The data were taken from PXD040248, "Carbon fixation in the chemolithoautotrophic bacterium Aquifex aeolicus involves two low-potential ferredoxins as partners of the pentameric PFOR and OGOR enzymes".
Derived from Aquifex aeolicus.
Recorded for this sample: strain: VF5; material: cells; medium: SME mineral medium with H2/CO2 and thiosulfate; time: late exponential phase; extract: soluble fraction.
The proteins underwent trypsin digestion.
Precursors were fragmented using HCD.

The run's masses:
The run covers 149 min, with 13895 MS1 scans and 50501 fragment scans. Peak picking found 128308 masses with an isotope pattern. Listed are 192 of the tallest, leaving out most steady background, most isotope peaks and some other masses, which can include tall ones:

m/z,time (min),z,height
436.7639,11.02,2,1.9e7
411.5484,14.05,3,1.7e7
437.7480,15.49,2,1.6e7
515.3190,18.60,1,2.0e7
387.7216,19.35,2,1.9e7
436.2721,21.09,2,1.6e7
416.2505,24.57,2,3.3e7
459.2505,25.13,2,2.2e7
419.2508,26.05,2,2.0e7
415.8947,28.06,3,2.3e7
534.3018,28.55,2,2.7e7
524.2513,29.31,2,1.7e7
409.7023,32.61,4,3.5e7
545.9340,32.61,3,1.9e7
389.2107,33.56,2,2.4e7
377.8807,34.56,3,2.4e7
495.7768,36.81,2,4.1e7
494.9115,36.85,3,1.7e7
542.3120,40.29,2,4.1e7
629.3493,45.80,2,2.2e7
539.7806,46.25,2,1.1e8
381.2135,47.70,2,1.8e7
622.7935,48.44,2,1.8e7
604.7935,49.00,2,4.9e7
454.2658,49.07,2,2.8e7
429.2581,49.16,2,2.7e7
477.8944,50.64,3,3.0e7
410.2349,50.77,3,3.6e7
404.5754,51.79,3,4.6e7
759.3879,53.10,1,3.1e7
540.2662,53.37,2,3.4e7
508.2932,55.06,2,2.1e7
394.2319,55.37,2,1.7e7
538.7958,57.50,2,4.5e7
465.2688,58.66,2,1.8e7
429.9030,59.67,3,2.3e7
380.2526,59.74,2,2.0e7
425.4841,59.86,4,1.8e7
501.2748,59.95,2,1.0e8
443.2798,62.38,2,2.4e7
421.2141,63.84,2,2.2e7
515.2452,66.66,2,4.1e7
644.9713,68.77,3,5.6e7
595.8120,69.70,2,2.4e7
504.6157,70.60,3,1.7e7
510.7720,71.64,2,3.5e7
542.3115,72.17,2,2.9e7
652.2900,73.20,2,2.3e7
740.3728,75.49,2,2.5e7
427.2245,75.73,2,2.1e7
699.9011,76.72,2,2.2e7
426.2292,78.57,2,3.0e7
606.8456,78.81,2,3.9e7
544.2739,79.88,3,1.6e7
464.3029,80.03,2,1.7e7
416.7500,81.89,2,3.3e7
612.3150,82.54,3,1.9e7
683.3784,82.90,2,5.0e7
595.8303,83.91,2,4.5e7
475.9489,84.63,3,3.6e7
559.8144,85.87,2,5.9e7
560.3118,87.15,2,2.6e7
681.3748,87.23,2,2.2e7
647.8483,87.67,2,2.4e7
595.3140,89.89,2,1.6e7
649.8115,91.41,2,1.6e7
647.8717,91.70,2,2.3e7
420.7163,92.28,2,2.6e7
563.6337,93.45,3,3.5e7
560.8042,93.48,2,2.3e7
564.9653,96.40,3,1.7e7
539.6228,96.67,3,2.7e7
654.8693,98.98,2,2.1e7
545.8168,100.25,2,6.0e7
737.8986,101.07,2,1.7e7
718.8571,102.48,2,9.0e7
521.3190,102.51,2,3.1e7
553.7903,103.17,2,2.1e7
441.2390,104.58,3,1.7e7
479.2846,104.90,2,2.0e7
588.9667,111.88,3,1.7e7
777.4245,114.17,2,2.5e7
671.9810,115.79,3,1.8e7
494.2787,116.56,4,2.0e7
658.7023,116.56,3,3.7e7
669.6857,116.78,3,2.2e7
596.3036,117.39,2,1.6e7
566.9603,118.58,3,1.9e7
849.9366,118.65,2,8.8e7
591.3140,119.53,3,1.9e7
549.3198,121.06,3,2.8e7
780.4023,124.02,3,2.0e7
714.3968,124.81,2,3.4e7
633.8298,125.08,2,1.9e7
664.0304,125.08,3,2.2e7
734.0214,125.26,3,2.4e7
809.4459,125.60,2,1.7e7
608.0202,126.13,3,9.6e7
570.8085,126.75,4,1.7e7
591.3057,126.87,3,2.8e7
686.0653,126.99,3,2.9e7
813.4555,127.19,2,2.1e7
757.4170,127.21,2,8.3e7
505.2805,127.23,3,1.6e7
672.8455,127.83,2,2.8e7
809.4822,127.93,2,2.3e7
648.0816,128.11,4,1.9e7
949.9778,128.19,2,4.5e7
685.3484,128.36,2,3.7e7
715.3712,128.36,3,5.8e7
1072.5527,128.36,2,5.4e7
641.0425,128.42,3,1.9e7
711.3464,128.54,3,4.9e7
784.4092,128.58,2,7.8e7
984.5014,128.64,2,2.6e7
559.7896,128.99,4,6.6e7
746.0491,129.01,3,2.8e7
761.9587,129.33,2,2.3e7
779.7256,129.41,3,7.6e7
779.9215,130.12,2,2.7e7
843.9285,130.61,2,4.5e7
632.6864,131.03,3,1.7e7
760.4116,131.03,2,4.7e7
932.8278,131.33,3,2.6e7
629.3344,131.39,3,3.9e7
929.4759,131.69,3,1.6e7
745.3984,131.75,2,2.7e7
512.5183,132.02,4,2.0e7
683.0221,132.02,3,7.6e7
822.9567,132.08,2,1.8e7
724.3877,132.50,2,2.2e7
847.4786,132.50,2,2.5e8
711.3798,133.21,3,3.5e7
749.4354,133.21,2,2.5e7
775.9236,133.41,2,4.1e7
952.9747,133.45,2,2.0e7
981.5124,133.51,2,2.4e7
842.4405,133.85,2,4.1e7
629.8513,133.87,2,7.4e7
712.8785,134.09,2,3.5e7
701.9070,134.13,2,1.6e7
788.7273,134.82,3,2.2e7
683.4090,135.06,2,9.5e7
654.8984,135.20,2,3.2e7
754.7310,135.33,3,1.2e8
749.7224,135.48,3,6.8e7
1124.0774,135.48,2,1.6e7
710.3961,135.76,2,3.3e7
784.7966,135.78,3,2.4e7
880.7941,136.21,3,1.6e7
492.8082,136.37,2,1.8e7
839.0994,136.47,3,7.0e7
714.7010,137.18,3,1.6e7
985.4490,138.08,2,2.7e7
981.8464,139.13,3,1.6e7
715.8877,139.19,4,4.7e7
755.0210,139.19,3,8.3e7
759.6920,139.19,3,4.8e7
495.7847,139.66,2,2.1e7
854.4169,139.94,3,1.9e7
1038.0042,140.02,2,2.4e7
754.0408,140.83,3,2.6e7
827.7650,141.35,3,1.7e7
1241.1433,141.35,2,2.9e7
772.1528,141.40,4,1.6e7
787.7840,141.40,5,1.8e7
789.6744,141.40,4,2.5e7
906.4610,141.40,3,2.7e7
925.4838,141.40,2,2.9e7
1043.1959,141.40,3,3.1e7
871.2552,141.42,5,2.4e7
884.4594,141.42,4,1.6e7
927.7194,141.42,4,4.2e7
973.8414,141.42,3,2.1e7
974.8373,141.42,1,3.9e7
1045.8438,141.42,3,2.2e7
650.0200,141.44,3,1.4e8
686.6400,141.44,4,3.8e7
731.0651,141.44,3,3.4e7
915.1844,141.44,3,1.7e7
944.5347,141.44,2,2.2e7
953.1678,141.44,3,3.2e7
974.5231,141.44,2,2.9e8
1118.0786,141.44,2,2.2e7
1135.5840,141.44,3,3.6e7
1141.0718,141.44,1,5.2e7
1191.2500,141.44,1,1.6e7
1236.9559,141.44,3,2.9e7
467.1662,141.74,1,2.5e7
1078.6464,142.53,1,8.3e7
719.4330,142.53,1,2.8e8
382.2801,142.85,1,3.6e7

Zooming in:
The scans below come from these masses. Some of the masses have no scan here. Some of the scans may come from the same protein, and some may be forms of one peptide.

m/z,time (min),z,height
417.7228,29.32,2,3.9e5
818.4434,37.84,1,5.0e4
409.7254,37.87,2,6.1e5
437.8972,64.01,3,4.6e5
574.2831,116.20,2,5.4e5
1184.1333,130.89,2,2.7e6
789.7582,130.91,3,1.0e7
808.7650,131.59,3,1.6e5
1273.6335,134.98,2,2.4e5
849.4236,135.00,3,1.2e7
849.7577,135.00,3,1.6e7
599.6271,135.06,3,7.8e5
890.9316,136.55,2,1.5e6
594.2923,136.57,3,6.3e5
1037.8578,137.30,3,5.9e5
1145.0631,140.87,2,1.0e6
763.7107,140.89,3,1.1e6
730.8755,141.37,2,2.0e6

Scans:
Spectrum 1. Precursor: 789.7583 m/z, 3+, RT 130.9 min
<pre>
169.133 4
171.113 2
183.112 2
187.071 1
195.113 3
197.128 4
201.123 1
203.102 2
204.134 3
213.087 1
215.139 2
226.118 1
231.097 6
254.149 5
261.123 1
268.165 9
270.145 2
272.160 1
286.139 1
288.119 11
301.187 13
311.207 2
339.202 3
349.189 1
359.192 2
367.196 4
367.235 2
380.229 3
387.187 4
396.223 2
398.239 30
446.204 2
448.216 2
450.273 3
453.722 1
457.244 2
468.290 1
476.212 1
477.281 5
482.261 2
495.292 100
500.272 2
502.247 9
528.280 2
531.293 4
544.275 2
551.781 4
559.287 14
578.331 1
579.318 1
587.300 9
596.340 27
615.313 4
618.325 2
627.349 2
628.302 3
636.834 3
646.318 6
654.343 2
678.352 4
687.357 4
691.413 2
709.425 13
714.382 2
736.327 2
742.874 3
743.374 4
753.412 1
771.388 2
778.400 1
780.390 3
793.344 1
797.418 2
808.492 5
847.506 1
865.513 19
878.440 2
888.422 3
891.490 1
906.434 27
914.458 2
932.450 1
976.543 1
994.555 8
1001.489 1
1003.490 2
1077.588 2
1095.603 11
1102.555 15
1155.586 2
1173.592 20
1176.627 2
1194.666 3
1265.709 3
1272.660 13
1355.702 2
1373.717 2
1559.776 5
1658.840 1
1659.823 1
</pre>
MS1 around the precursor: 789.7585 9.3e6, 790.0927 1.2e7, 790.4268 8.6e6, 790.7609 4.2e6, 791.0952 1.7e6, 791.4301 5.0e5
Match: LGPAGYSPYPVAVTEGVLTPPPGK
Certainty: confident, 99%
Protein: Carbon monoxide dehydrogenase (aq_1192, O67252)
Labelled peaks: 204.134 y2; 301.187 y3; 398.239 y4; 495.292 y5; 596.340 y6; 709.425 y7; 808.492 y8; 865.513 y9; 994.555 y10; 1095.603 y11; 1194.666 y12; 1265.709 y13; 171.113 b2; 268.165 b3; 339.202 b4; 396.223 b5; 559.287 b6; 646.318 b7; 743.374 b8; 906.434 b9; 1003.490 b10; 1102.555 b11; 1173.592 b12; 1272.660 b13; 1373.717 b14; 1559.776 b16; 1658.840 b17; 380.229 y4-H2O; 578.331 y6-H2O; 579.318 y6-NH3; 691.413 y7-H2O; 847.506 y9-H2O; 976.543 y10-H2O; 1077.588 y11-H2O; 888.422 b9-H2O; 1155.586 b12-H2O; 1355.702 b14-H2O; 311.207 a4; 531.293 a6; 618.325 a7; 878.440 a9; 169.133 internal PV-CO; 183.112 internal VT-H2O; 187.071 internal EG; 195.113 internal PP; 197.128 internal PV; 201.123 internal VT; 203.102 internal TE-CO; 213.087 internal TE-H2O; 215.139 internal LT; 226.118 internal GPA; 231.097 internal TE; 254.149 internal AVT-H2O; 261.123 internal PY; 272.160 internal AVT; 286.139 internal EGV; 288.119 internal TEG; 349.189 internal PPPG; 367.235 internal PVAV; 387.187 internal VTEG; 457.244 internal PYPV; 476.212 internal PAGYS; 528.280 internal PYPVA; 627.349 internal PYPVAV

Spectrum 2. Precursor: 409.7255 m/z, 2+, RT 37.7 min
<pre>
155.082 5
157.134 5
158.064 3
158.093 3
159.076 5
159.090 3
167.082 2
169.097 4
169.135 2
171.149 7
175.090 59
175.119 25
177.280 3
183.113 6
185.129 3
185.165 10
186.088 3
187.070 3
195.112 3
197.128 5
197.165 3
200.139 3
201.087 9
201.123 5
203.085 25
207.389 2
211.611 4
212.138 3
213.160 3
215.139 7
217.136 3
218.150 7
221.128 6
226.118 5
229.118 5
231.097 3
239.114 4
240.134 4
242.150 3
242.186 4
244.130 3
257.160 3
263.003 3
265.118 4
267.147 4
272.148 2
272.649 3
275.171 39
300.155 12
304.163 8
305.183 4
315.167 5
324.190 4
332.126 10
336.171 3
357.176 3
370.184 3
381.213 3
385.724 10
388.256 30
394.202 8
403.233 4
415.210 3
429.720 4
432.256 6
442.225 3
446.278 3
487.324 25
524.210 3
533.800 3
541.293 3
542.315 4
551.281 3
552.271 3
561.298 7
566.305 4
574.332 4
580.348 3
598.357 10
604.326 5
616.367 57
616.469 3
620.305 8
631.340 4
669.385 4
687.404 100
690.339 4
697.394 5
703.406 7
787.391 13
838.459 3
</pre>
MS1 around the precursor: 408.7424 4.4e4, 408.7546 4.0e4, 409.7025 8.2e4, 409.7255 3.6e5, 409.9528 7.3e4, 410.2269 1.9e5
Match: MAEVLGAK
Certainty: confident, 99%
Protein: Carbon monoxide dehydrogenase (aq_1192, O67252)
Labelled peaks: 218.150 y2; 275.171 y3; 388.256 y4; 487.324 y5; 616.367 y6; 687.404 y7; 203.085 b2; 332.126 b3; 200.139 y2-H2O; 201.123 y2-NH3; 257.160 y3-H2O; 598.357 y6-H2O; 175.090 a2; 185.165 internal VL-CO; 201.087 internal AE; 213.160 internal VL; 229.118 internal EV; 242.150 internal LGA; 300.155 internal AEV

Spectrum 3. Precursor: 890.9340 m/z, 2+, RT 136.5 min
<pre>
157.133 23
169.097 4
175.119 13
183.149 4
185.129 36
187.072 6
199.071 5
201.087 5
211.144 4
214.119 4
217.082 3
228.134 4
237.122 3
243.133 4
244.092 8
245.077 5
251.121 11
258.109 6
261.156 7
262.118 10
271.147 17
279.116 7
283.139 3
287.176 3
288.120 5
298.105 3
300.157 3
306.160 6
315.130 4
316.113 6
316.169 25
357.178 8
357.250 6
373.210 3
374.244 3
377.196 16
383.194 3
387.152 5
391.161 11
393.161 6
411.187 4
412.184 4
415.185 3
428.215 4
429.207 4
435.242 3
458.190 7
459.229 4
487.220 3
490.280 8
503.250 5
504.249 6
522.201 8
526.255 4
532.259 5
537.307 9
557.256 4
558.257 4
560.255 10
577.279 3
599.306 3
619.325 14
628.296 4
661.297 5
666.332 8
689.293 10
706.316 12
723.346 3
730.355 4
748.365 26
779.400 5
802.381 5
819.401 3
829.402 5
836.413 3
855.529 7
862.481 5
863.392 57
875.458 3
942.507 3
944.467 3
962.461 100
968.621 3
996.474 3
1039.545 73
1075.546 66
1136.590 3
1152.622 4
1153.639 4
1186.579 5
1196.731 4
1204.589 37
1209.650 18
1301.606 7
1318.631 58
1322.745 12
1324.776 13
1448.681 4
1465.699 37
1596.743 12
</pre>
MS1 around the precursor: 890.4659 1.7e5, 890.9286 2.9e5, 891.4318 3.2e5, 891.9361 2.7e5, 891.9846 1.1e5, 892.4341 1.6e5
Match: ALMFNEIVDEEIAMR
Certainty: confident, 99%
Protein: Carbon monoxide dehydrogenase (aq_1192, O67252)
Labelled peaks: 175.119 y1; 306.160 y2; 377.196 y3; 490.280 y4; 619.325 y5; 748.365 y6; 863.392 y7; 962.461 y8; 1075.546 y9; 1204.589 y10; 1318.631 y11; 1465.699 y12; 1596.743 y13; 185.129 b2; 316.169 b3; 577.279 b5; 706.316 b6; 819.401 b7; 730.355 y6-H2O; 1186.579 y10-H2O; 1301.606 y11-NH3; 1448.681 y12-NH3; 560.255 b5-NH3; 689.293 b6-NH3; 802.381 b7-NH3; 157.133 a2; 217.082 internal DE-CO; 243.133 internal EI; 244.092 internal NE; 245.077 internal DE; 251.121 internal MF-CO; 262.118 internal FN; 279.116 internal MF; 357.178 internal NEI; 391.161 internal FNE; 393.161 internal MFN; 504.249 internal FNEI; 522.201 internal MFNE

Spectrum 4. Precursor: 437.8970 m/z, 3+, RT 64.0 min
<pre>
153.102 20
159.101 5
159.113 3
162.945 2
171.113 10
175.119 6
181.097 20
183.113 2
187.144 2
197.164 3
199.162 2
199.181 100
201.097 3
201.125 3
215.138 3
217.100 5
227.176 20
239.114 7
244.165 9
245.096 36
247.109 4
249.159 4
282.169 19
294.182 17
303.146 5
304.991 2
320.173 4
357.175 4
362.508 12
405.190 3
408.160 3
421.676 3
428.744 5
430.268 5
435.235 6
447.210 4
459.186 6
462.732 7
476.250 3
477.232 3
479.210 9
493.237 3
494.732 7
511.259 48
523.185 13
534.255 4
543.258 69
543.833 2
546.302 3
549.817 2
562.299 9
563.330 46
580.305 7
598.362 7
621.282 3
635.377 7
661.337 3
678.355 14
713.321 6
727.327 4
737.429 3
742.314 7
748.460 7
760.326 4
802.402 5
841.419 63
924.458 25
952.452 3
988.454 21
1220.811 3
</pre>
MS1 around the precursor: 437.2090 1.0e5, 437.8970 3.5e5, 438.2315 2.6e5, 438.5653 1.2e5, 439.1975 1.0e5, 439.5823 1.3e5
Match: IIPM(ox)YDYRPK
Certainty: confident, 99%
Protein: Carbon monoxide dehydrogenase (aq_1192, O67252)
Labelled peaks: 244.165 y2; 563.330 y4; 282.169 y4 2+; 678.355 y5; 841.419 y6; 988.454 y7; 494.732 y7 2+; 543.258 y8 2+; 362.508 y8 3+; 227.176 b2; 546.302 y4-NH3; 924.458 y7-CH4SO; 462.732 y7-CH4SO 2+; 511.259 y8-CH4SO 2+; 534.255 y8-H2O 2+; 199.181 a2; 217.100 internal PM(ox)-CO; 245.096 internal PM(ox); 320.173 internal YR; 408.160 internal PM(ox)Y; 523.185 internal PM(ox)YD

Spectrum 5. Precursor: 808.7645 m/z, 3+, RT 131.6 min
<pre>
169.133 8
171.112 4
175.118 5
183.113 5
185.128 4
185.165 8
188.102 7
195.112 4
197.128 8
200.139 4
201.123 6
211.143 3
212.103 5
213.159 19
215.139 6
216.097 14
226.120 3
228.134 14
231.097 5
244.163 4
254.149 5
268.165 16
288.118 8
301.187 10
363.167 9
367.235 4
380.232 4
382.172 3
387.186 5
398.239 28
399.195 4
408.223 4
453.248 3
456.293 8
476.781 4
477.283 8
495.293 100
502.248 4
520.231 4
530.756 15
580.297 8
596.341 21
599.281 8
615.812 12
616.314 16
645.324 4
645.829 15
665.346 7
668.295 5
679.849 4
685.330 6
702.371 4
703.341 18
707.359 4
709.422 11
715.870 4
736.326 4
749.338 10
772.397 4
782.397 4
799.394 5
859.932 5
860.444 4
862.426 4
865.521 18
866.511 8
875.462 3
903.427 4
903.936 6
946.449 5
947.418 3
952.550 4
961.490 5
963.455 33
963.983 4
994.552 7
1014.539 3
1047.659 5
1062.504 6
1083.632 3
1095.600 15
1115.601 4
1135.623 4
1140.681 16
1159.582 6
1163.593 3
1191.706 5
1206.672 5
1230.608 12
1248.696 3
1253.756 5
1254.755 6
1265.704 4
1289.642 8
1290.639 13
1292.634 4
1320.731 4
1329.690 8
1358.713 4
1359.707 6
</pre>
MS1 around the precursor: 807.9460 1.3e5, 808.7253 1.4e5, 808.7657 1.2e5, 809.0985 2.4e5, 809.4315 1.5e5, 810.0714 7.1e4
Against scan 1, this peptide measures about 57.02 Da heavier. The peaks in common include that scan's y4, y5, y6, y7, y9, y10, y11 and y13. Shifted by that mass: scan 1's b2 to 228.134, b5 to 453.248, b6 to 616.314, b7 to 703.341, b9 to 963.455.
Match: (cam)-LGPAGYSPYPVAVTEGVLTPPPGK
Certainty: tentative, 60%
Protein: Carbon monoxide dehydrogenase (aq_1192, O67252), if the peptide is right
Labelled peaks: 301.187 y3; 398.239 y4; 495.293 y5; 596.341 y6; 709.422 y7; 865.521 y9; 994.552 y10; 1095.600 y11; 1265.704 y13; 171.112 b1; 228.134 b2; 453.248 b5; 616.314 b6; 703.341 b7; 963.455 b9; 1159.582 b11; 1230.608 b12; 1329.690 b13; 380.232 y4-H2O; 1248.696 y13-NH3; 685.330 b7-H2O; 782.397 b8-H2O; 200.139 a2; 169.133 internal PV-CO; 183.113 internal VT-H2O; 185.165 internal VL-CO; 195.112 internal PP; 197.128 internal PV; 201.123 internal VT; 213.159 internal VL; 215.139 internal LT; 226.120 internal GPA; 231.097 internal TE; 268.165 internal PVA; 288.118 internal TEG; 367.235 internal PVAV; 387.186 internal VTEG

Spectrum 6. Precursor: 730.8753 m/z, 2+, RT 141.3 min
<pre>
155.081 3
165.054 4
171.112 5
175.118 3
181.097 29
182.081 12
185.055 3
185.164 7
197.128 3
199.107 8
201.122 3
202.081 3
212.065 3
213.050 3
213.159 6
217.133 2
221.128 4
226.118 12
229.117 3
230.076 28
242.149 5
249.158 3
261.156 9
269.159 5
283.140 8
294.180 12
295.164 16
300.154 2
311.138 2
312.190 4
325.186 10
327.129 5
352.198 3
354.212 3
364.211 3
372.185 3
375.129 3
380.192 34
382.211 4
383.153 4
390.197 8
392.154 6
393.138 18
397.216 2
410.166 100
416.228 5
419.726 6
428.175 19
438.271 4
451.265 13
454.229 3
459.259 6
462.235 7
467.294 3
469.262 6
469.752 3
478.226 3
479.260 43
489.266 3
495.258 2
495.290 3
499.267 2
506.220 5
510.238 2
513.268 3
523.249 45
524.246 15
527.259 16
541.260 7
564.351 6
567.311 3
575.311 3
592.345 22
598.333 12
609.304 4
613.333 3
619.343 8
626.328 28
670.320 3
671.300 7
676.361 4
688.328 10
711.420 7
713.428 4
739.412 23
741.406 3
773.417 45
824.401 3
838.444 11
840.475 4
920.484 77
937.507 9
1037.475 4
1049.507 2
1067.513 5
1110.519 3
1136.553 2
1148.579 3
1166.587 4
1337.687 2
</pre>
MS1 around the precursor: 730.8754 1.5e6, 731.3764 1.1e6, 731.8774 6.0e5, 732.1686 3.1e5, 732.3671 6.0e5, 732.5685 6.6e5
Match: DNPTIFPGPQVLY
Certainty: confident, 99%
Protein: Carbon monoxide dehydrogenase (aq_1192, O67252)
Labelled peaks: 182.081 y1; 295.164 y2; 619.343 y5; 676.361 y6; 773.417 y7; 920.484 y8; 230.076 b2; 327.129 b3; 428.175 b4; 541.260 b5; 688.328 b6; 1067.513 b10; 1166.587 b11; 212.065 b2-H2O; 213.050 b2-NH3; 410.166 b4-H2O; 523.249 b5-H2O; 670.320 b6-H2O; 671.300 b6-NH3; 1049.507 b10-H2O; 1148.579 b11-H2O; 202.081 a2; 513.268 a5; 155.081 internal PG; 171.112 internal PT-CO; 181.097 internal PT-H2O; 185.164 internal VL-CO; 199.107 internal PT; 213.159 internal VL; 226.118 internal PQ; 283.140 internal GPQ; 294.180 internal PTI-H2O; 312.190 internal PTI; 325.186 internal PQV; 380.192 internal PGPQ; 438.271 internal PQVL; 459.259 internal PTIF; 479.260 internal PGPQV; 592.345 internal PGPQVL; 613.333 internal PTIFPG

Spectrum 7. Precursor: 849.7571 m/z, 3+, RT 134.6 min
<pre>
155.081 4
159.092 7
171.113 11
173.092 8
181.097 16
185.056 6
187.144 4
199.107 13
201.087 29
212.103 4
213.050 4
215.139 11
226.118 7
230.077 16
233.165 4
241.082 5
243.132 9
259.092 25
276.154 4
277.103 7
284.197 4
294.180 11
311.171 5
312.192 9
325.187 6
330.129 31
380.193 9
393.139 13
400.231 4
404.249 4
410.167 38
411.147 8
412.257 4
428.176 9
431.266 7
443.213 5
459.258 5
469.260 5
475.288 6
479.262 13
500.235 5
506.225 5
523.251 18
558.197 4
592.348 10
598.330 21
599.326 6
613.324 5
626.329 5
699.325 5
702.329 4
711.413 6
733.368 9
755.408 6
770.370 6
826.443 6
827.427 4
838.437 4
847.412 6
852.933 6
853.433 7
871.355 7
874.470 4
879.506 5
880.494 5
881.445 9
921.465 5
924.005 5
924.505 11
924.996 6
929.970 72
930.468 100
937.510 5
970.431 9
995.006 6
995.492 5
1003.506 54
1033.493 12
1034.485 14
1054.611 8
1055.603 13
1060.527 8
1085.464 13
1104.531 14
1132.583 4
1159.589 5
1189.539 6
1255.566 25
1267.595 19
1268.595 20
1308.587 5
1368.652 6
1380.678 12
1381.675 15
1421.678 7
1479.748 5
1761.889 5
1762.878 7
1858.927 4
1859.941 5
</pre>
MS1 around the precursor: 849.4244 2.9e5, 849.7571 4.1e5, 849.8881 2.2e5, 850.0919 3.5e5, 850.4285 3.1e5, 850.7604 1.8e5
Match: DNPTIFPGPQVLYAWNEEAKEK as its M+1 isotope
Certainty: confident, 99%
Protein: Carbon monoxide dehydrogenase (aq_1192, O67252)
Labelled peaks: 276.154 y2; 404.249 y3; 475.288 y4; 733.368 y6; 847.412 y7; 1033.493 y8; 1104.531 y9; 1267.595 y10; 1380.678 y11; 1479.748 y12; 852.933 y14 2+; 1761.889 y15; 881.445 y15 2+; 1858.927 y16; 929.970 y16 2+; 1003.506 y17 2+; 230.077 b2; 428.176 b4; 921.465 y16-NH3 2+; 213.050 b2-NH3; 410.167 b4-H2O; 411.147 b4-NH3; 523.251 b5-H2O; 294.180 internal PTI-H2O; 312.192 internal PTI; 325.187 internal PQV; 330.129 internal EEA; 380.193 internal PGPQ; 459.258 internal PTIF; 479.262 internal PGPQV; 592.348 internal PGPQVL; 159.092 immonium W; 853.433 y14 2+ M+1; 930.468 y16 2+ M+1; 1268.595 y10 M+1; 1381.675 y11 M+1; 1762.878 y15 M+1; 1859.941 y16 M+1

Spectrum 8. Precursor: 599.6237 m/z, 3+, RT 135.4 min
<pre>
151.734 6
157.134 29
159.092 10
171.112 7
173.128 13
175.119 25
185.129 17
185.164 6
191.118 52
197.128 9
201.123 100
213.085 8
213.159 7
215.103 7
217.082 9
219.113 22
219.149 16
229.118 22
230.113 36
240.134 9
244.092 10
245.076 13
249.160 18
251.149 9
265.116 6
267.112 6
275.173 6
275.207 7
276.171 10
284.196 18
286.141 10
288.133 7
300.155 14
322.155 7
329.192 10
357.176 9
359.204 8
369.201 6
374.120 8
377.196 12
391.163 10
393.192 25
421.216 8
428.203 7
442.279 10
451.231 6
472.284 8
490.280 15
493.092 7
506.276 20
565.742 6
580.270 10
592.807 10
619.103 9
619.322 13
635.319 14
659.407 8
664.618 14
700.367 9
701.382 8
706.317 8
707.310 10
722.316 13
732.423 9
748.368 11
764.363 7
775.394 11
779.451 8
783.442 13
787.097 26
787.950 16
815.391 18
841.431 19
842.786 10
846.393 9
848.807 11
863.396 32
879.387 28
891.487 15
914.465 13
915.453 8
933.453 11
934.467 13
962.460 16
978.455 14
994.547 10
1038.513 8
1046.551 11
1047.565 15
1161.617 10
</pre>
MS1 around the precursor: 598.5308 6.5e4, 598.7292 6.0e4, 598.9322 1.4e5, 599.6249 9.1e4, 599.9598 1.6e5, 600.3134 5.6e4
Compared with scan 3, the neutral mass is about 16.00 Da heavier. The peaks in common include scan 3's b2, b6 and y1. Moved by the same mass: scan 3's y2 to 322.155, y3 to 393.192, y4 to 506.276, y5 to 635.319, y6 to 764.363.
Match: ALMFNEIVDEEIAM(ox)R
Certainty: fairly confident, 95%
Protein: Carbon monoxide dehydrogenase (aq_1192, O67252)
Labelled peaks: 175.119 y1; 322.155 y2; 393.192 y3; 506.276 y4; 635.319 y5; 764.363 y6; 879.387 y7; 978.455 y8; 185.129 b2; 706.317 b6; 329.192 y3-CH4SO; 442.279 y4-CH4SO; 700.367 y6-CH4SO; 815.391 y7-CH4SO; 914.465 y8-CH4SO; 157.134 a2

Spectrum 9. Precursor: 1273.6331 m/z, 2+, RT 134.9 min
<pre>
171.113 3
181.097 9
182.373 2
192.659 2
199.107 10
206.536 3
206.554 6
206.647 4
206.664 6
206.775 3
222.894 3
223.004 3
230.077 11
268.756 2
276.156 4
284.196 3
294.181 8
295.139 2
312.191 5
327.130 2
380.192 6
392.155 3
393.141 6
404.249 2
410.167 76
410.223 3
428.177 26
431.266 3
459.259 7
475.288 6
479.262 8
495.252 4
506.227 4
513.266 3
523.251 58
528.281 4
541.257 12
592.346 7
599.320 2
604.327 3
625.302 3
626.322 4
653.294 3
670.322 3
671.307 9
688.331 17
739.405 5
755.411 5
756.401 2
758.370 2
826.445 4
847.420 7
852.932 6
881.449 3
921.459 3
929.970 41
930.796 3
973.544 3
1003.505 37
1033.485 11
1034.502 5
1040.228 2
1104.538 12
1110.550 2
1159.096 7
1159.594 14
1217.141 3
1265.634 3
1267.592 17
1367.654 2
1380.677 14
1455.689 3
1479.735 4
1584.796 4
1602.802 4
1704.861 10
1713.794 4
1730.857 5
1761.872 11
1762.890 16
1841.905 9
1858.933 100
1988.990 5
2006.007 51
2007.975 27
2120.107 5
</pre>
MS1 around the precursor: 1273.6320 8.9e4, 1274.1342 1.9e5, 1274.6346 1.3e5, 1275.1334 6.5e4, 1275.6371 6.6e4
Relative to scan 6, the neutral mass is about 1085.52 Da heavier. Recurring here: that scan's b2, b3, b4, b5 and b6. Shifted by that mass: that scan's y1 to 1267.592 (y10 here), y2 to 1380.677 (y11 here), y5 to 1704.861 (y14 here), y6 to 1761.872 (y15 here), y7 to 1858.933 (y16 here).
Match: DNPTIFPGPQVLYAWNEEAKEK
Certainty: confident, 99%
Protein: Carbon monoxide dehydrogenase (aq_1192, O67252)
Labelled peaks: 276.156 y2; 404.249 y3; 475.288 y4; 604.327 y5; 847.420 y7; 1033.485 y8; 1104.538 y9; 1267.592 y10; 1380.677 y11; 1479.735 y12; 1704.861 y14; 852.932 y14 2+; 1761.872 y15; 881.449 y15 2+; 1858.933 y16; 929.970 y16 2+; 2006.007 y17; 1003.505 y17 2+; 1159.096 y20 2+; 230.077 b2; 327.130 b3; 428.177 b4; 541.257 b5; 688.331 b6; 1841.905 y16-NH3; 1988.990 y17-NH3; 410.167 b4-H2O; 523.251 b5-H2O; 670.322 b6-H2O; 671.307 b6-NH3; 513.266 a5; 171.113 internal PT-CO; 181.097 internal PT-H2O; 199.107 internal PT; 294.181 internal PTI-H2O; 312.191 internal PTI; 380.192 internal PGPQ; 459.259 internal PTIF; 479.262 internal PGPQV; 592.346 internal PGPQVL; 1159.594 y20 2+ M+1; 1762.890 y15 M+1

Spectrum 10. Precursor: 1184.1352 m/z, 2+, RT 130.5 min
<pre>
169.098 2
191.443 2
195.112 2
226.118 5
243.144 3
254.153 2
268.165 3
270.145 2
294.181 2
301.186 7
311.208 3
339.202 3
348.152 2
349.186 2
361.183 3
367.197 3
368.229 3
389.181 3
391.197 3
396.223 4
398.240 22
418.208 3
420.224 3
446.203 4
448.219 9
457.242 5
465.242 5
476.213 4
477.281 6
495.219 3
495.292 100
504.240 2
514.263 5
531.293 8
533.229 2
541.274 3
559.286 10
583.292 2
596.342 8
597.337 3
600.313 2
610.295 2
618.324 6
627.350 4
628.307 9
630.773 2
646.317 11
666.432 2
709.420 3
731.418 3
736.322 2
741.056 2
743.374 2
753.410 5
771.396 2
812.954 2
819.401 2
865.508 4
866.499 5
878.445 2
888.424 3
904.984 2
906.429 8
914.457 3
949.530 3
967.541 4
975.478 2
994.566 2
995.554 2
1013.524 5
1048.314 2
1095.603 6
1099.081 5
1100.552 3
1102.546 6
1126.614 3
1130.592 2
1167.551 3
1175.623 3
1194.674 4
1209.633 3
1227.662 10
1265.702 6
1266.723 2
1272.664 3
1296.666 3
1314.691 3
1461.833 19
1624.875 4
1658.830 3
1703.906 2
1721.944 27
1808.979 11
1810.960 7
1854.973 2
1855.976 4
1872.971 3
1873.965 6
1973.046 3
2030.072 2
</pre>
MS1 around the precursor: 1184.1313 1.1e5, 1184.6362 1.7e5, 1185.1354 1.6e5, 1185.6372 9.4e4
The same neutral mass as scan 1, in a different charge state and at about the same time. Shared peaks include that scan's y5, y6, y7, y9, y10, y11, y12 and y13.
Match: LGPAGYSPYPVAVTEGVLTPPPGK
Certainty: confident, 99%
Protein: Carbon monoxide dehydrogenase (aq_1192, O67252)
Labelled peaks: 301.186 y3; 398.240 y4; 495.292 y5; 596.342 y6; 709.420 y7; 865.508 y9; 994.566 y10; 1095.603 y11; 1194.674 y12; 1265.702 y13; 1461.833 y15; 731.418 y15 2+; 1624.875 y16; 812.954 y16 2+; 1721.944 y17; 1808.979 y18; 904.984 y18 2+; 1099.081 y22 2+; 268.165 b3; 339.202 b4; 396.223 b5; 559.286 b6; 646.317 b7; 743.374 b8; 906.429 b9; 1102.546 b11; 1272.664 b13; 1658.830 b17; 1872.971 b19; 1703.906 y17-H2O; 541.274 b6-H2O; 628.307 b7-H2O; 888.424 b9-H2O; 1854.973 b19-H2O; 311.208 a4; 368.229 a5; 531.293 a6; 618.324 a7; 878.445 a9; 1175.623 parent-NH3 2+; 169.098 internal PA; 195.112 internal PP; 226.118 internal GPA; 348.152 internal YSP; 349.186 internal PPPG; 389.181 internal PAGY; 457.242 internal PYPV; 476.213 internal PAGYS; 627.350 internal PYPVAV; 1855.976 b19-H2O M+1; 1873.965 b19 M+1

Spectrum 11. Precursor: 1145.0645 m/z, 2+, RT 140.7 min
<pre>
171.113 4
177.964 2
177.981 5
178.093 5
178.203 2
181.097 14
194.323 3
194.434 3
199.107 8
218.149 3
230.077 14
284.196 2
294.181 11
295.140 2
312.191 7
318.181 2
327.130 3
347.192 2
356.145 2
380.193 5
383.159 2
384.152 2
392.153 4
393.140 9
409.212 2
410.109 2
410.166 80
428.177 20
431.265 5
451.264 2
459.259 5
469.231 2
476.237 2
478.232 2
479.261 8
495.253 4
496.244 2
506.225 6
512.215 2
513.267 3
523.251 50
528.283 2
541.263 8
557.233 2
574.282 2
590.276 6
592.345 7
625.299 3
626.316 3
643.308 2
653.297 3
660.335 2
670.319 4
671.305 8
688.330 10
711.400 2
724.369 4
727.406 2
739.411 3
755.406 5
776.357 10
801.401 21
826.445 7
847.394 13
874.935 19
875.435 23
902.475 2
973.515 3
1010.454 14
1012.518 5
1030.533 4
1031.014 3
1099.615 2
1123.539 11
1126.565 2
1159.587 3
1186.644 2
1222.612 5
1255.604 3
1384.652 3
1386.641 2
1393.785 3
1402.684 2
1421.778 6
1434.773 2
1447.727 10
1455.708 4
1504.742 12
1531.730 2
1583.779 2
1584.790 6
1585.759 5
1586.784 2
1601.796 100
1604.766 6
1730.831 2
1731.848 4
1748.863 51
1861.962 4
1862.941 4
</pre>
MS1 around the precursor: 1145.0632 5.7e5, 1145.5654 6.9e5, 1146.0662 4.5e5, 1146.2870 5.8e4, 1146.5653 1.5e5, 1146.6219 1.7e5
Compared with scan 9, this peptide measures about 257.14 Da lighter. Recurring here: scan 9's b2, b3, b4, b5 and b6. Shifted by that mass: that scan's y4 to 218.149 (y2 here), y5 to 347.192 (y3 here), y7 to 590.276 (y5 here), y8 to 776.357 (y6 here), y9 to 847.394 (y7 here).
Match: DNPTIFPGPQVLYAWNEEAK
Certainty: confident, 99%
Protein: Carbon monoxide dehydrogenase (aq_1192, O67252)
Labelled peaks: 218.149 y2; 347.192 y3; 476.237 y4; 590.276 y5; 776.357 y6; 847.394 y7; 1010.454 y8; 1123.539 y9; 1222.612 y10; 1447.727 y12; 724.369 y12 2+; 1504.742 y13; 1601.796 y14; 801.401 y14 2+; 1748.863 y15; 874.935 y15 2+; 1861.962 y16; 1030.533 y18 2+; 230.077 b2; 327.130 b3; 428.177 b4; 541.263 b5; 688.330 b6; 1583.779 y14-H2O; 1731.848 y15-NH3; 410.166 b4-H2O; 523.251 b5-H2O; 670.319 b6-H2O; 671.305 b6-NH3; 513.267 a5; 660.335 a6; 171.113 internal PT-CO; 181.097 internal PT-H2O; 199.107 internal PT; 294.181 internal PTI-H2O; 312.191 internal PTI; 380.193 internal PGPQ; 459.259 internal PTIF; 479.261 internal PGPQV; 592.345 internal PGPQVL; 875.435 y15 2+ M+1

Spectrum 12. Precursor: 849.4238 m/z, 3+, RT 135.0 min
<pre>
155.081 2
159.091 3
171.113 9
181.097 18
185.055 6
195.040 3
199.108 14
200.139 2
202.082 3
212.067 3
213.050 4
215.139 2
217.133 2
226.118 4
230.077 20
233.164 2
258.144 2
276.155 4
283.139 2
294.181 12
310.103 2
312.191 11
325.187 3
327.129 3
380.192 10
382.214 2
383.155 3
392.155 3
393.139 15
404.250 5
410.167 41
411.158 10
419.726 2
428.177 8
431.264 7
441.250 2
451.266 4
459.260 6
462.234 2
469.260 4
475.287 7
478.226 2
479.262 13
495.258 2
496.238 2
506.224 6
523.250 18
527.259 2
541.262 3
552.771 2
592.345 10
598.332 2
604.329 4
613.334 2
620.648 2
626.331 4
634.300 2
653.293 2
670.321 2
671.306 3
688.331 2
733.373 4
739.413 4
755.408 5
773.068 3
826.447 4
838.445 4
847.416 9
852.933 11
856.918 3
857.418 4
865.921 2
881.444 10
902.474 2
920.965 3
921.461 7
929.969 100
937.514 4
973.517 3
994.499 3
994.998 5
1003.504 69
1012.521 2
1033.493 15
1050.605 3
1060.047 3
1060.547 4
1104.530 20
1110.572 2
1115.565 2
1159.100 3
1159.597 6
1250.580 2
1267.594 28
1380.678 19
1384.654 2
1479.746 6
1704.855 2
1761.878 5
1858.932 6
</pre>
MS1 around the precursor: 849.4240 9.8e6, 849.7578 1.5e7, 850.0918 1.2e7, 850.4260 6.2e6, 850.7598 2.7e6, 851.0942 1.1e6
Same neutral mass as scan 9, in a different charge state and at about the same time. Recurring here: scan 9's y14, y14 2+, y15, y15 2+, y16, y16 2+, y17 2+ and y20 2+.
Match: DNPTIFPGPQVLYAWNEEAKEK
Certainty: confident, 99%
Protein: Carbon monoxide dehydrogenase (aq_1192, O67252)
Labelled peaks: 276.155 y2; 404.250 y3; 475.287 y4; 604.329 y5; 733.373 y6; 847.416 y7; 1033.493 y8; 1104.530 y9; 552.771 y9 2+; 1267.594 y10; 634.300 y10 2+; 1380.678 y11; 1479.746 y12; 1704.855 y14; 852.933 y14 2+; 1761.878 y15; 881.444 y15 2+; 1858.932 y16; 929.969 y16 2+; 1003.504 y17 2+; 1060.047 y18 2+; 1110.572 y19 2+; 1159.100 y20 2+; 773.068 y20 3+; 230.077 b2; 327.129 b3; 428.177 b4; 541.262 b5; 688.331 b6; 258.144 y2-H2O; 920.965 y16-H2O 2+; 994.499 y17-H2O 2+; 994.998 y17-NH3 2+; 212.067 b2-H2O; 213.050 b2-NH3; 310.103 b3-NH3; 410.167 b4-H2O; 523.250 b5-H2O; 670.321 b6-H2O; 671.306 b6-NH3; 202.082 a2; 155.081 internal PG; 171.113 internal PT-CO; 181.097 internal PT-H2O; 199.108 internal PT; 200.139 internal AK; 215.139 internal TI; 226.118 internal PQ; 283.139 internal GPQ; 294.181 internal PTI-H2O; 312.191 internal PTI; 325.187 internal PQV; 380.192 internal PGPQ; 459.260 internal PTIF; 479.262 internal PGPQV; 592.345 internal PGPQVL; 613.334 internal PTIFPG; 159.091 immonium W; 921.461 y16-H2O 2+ M+1; 1060.547 y18 2+ M+1; 1159.597 y20 2+ M+1

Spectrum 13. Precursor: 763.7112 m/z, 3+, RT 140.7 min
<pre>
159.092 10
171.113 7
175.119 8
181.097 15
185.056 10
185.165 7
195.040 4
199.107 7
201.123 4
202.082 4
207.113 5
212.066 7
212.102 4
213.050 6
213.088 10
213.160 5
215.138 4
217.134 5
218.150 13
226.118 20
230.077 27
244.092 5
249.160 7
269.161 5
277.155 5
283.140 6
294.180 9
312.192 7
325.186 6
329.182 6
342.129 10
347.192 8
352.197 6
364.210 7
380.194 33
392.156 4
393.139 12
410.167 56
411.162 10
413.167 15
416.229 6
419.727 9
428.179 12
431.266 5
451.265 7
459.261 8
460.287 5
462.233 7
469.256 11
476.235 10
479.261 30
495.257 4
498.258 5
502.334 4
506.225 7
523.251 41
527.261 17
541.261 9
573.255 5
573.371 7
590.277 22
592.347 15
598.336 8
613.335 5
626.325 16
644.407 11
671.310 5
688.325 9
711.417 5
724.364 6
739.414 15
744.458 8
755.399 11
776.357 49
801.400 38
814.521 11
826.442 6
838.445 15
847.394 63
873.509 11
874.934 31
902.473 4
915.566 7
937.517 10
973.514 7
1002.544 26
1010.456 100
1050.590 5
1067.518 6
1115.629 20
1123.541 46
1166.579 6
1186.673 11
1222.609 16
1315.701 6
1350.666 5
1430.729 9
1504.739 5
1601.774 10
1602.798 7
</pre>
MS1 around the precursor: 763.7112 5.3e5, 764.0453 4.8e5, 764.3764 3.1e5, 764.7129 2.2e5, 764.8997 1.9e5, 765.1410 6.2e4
Same neutral mass as scan 11, at another charge and at about the same time. Recurring here: scan 11's y7, y8, y9, y10, y12 2+, y13, y14 2+ and y15 2+.
Match: DNPTIFPGPQVLYAWNEEAK
Certainty: confident, 99%
Protein: Carbon monoxide dehydrogenase (aq_1192, O67252)
Labelled peaks: 218.150 y2; 347.192 y3; 476.235 y4; 590.277 y5; 776.357 y6; 847.394 y7; 1010.456 y8; 1123.541 y9; 1222.609 y10; 1350.666 y11; 724.364 y12 2+; 1504.739 y13; 801.400 y14 2+; 874.934 y15 2+; 230.077 b2; 428.179 b4; 541.261 b5; 688.325 b6; 1067.518 b10; 1166.579 b11; 201.123 y2-NH3; 329.182 y3-H2O; 573.255 y5-NH3; 212.066 b2-H2O; 213.050 b2-NH3; 410.167 b4-H2O; 523.251 b5-H2O; 202.082 a2; 171.113 internal PT-CO; 181.097 internal PT-H2O; 185.165 internal VL-CO; 199.107 internal PT; 212.102 internal NP; 213.160 internal VL; 215.138 internal TI; 226.118 internal PQ; 244.092 internal NE; 249.160 internal LY-CO; 277.155 internal LY; 283.140 internal GPQ; 294.180 internal PTI-H2O; 312.192 internal PTI; 325.186 internal PQV; 380.194 internal PGPQ; 459.261 internal PTIF; 479.261 internal PGPQV; 592.347 internal PGPQVL; 613.335 internal PTIFPG; 159.092 immonium W
Another precursor seems to contribute: GKEIIVMGAEDDLTGLAIALTR, charge 3, m/z 762.75; its peaks: 175.119 y1; 460.287 y4; 573.371 y5; 644.407 y6; 915.566 y9

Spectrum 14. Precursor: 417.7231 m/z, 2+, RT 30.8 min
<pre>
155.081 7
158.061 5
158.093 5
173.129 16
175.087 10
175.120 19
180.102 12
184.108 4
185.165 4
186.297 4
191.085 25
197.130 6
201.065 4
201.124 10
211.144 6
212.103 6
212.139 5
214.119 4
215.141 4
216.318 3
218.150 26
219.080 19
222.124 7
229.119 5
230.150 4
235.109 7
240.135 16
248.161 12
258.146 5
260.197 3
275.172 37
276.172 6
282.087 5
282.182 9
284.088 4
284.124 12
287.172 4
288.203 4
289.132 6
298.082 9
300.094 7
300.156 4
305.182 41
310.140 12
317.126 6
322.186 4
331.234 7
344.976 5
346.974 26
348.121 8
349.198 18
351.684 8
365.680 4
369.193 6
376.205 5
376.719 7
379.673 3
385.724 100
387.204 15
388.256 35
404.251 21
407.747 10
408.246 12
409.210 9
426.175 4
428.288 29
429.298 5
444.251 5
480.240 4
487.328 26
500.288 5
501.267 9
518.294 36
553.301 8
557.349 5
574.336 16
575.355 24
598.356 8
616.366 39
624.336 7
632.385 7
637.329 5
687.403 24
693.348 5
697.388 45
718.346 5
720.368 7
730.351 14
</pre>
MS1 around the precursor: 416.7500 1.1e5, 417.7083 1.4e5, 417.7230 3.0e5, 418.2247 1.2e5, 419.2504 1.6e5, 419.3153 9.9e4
Against scan 2, this peptide measures about 16.00 Da heavier. Recurring here: that scan's y2, y3, y4, y5, y6 and y7. Moved by the same mass: scan 2's b2 to 219.080, b3 to 348.121.
Match: M(ox)AEVLGAK
Certainty: confident, 99%
Protein: Carbon monoxide dehydrogenase (aq_1192, O67252)
Labelled peaks: 218.150 y2; 275.172 y3; 388.256 y4; 487.328 y5; 616.366 y6; 687.403 y7; 219.080 b2; 348.121 b3; 201.124 y2-NH3; 258.146 y3-NH3; 598.356 y6-H2O; 155.081 b2-CH4SO; 284.124 b3-CH4SO; 553.301 b6-CH4SO; 624.336 b7-CH4SO; 191.085 a2; 385.724 parent-CH4SO 2+; 409.210 parent-NH3 2+; 300.156 internal AEV

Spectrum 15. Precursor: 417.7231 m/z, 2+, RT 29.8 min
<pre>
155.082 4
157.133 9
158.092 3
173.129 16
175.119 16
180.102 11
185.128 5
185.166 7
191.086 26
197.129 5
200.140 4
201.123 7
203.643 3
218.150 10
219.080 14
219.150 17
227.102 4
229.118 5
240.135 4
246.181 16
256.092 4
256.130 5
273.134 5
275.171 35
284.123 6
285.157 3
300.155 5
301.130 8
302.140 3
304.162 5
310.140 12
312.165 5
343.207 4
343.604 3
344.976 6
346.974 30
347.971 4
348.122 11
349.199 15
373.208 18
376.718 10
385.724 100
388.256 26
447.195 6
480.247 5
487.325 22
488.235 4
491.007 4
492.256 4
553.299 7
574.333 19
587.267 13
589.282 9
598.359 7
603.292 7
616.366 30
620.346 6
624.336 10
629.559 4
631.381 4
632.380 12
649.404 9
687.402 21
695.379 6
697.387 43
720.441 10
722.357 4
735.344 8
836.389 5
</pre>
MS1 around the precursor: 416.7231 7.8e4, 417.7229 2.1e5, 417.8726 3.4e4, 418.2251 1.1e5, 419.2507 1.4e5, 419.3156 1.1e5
The same precursor as scan 14. The peaks in common include scan 14's b2, b3, y2, y3, y4, y5, y6 and y7.
Match: M(ox)AEVLGAK
Certainty: confident, 99%
Protein: Carbon monoxide dehydrogenase (aq_1192, O67252)
Labelled peaks: 218.150 y2; 275.171 y3; 388.256 y4; 487.325 y5; 616.366 y6; 687.402 y7; 219.080 b2; 348.122 b3; 447.195 b4; 200.140 y2-H2O; 201.123 y2-NH3; 598.359 y6-H2O; 155.082 b2-CH4SO; 284.123 b3-CH4SO; 553.299 b6-CH4SO; 624.336 b7-CH4SO; 191.086 a2; 385.724 parent-CH4SO 2+; 300.155 internal AEV

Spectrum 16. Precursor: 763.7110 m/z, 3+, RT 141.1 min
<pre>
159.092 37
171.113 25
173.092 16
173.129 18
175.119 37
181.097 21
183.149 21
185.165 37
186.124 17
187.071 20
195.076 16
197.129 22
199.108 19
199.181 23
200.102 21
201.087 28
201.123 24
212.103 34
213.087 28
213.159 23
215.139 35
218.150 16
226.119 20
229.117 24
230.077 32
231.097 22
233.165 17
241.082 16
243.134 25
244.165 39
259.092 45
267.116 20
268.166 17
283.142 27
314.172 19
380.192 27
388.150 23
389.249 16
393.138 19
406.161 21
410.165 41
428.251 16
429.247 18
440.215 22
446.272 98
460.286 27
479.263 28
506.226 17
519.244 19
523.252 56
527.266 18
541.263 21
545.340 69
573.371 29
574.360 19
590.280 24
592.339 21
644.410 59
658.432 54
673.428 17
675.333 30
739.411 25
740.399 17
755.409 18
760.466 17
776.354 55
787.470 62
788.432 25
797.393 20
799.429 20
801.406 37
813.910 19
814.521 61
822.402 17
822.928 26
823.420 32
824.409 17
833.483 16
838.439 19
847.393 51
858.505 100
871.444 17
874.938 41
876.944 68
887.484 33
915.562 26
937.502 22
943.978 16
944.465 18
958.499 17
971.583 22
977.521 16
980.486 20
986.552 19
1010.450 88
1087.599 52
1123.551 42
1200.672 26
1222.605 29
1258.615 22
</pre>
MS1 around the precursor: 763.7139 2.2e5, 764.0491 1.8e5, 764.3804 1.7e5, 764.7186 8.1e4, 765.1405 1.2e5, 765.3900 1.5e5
The same precursor as scan 13 and at about the same time. Shared peaks include that scan's y5, y6, y7, y8, y9, y10, y14 2+ and y15 2+.
Match: DNPTIFPGPQVLYAWNEEAK
Certainty: confident, 99%
Protein: Carbon monoxide dehydrogenase (aq_1192, O67252)
Labelled peaks: 218.150 y2; 590.280 y5; 776.354 y6; 847.393 y7; 1010.450 y8; 1123.551 y9; 1222.605 y10; 801.406 y14 2+; 874.938 y15 2+; 230.077 b2; 541.263 b5; 201.123 y2-NH3; 410.165 b4-H2O; 523.252 b5-H2O; 824.409 b8-H2O; 283.142 internal GPQ; 380.192 internal PGPQ; 479.263 internal PGPQV; 159.092 immonium W
Another precursor seems to contribute: GKEIIVMGAEDDLTGLAIALTR, charge 3, m/z 762.75; its peaks: 175.119 y1; 186.124 b2; 389.249 y3; 428.251 b4; 460.286 y4; 573.371 y5; 644.410 y6; 915.562 y9

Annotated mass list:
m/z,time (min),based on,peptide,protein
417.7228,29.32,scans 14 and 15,M(ox)AEVLGAK,Carbon monoxide dehydrogenase (O67252)
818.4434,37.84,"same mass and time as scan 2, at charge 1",MAEVLGAK,Carbon monoxide dehydrogenase (O67252)
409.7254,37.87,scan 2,MAEVLGAK,Carbon monoxide dehydrogenase (O67252)
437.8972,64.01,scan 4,IIPM(ox)YDYRPK,Carbon monoxide dehydrogenase (O67252)
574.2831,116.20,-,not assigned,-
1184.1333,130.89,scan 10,LGPAGYSPYPVAVTEGVLTPPPGK,Carbon monoxide dehydrogenase (O67252)
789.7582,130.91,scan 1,LGPAGYSPYPVAVTEGVLTPPPGK,Carbon monoxide dehydrogenase (O67252)
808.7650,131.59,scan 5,(cam)-LGPAGYSPYPVAVTEGVLTPPPGK (uncertain),"Carbon monoxide dehydrogenase (O67252), if the peptide is right"
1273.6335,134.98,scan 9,DNPTIFPGPQVLYAWNEEAKEK,Carbon monoxide dehydrogenase (O67252)
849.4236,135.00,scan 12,DNPTIFPGPQVLYAWNEEAKEK,Carbon monoxide dehydrogenase (O67252)
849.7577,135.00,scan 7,DNPTIFPGPQVLYAWNEEAKEK as its M+1 isotope,Carbon monoxide dehydrogenase (O67252)
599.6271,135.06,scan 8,ALMFNEIVDEEIAM(ox)R,Carbon monoxide dehydrogenase (O67252)
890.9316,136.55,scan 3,ALMFNEIVDEEIAMR,Carbon monoxide dehydrogenase (O67252)
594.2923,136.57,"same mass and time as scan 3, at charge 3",ALMFNEIVDEEIAMR,Carbon monoxide dehydrogenase (O67252)
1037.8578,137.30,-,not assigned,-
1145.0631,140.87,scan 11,DNPTIFPGPQVLYAWNEEAK,Carbon monoxide dehydrogenase (O67252)
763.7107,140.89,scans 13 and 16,DNPTIFPGPQVLYAWNEEAK,Carbon monoxide dehydrogenase (O67252)
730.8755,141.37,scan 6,DNPTIFPGPQVLY,Carbon monoxide dehydrogenase (O67252)

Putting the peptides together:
- Scans 1, 2, 3, 4, 6, 7, 8, 9, 10, 11, 12, 13, 14, 15 and 16: 7 peptides of Carbon monoxide dehydrogenase (aq_1192, O67252). These scans cover residues 4-42, 52-73 and 80-97 of its 189 residues. Scan 5 may belong here too.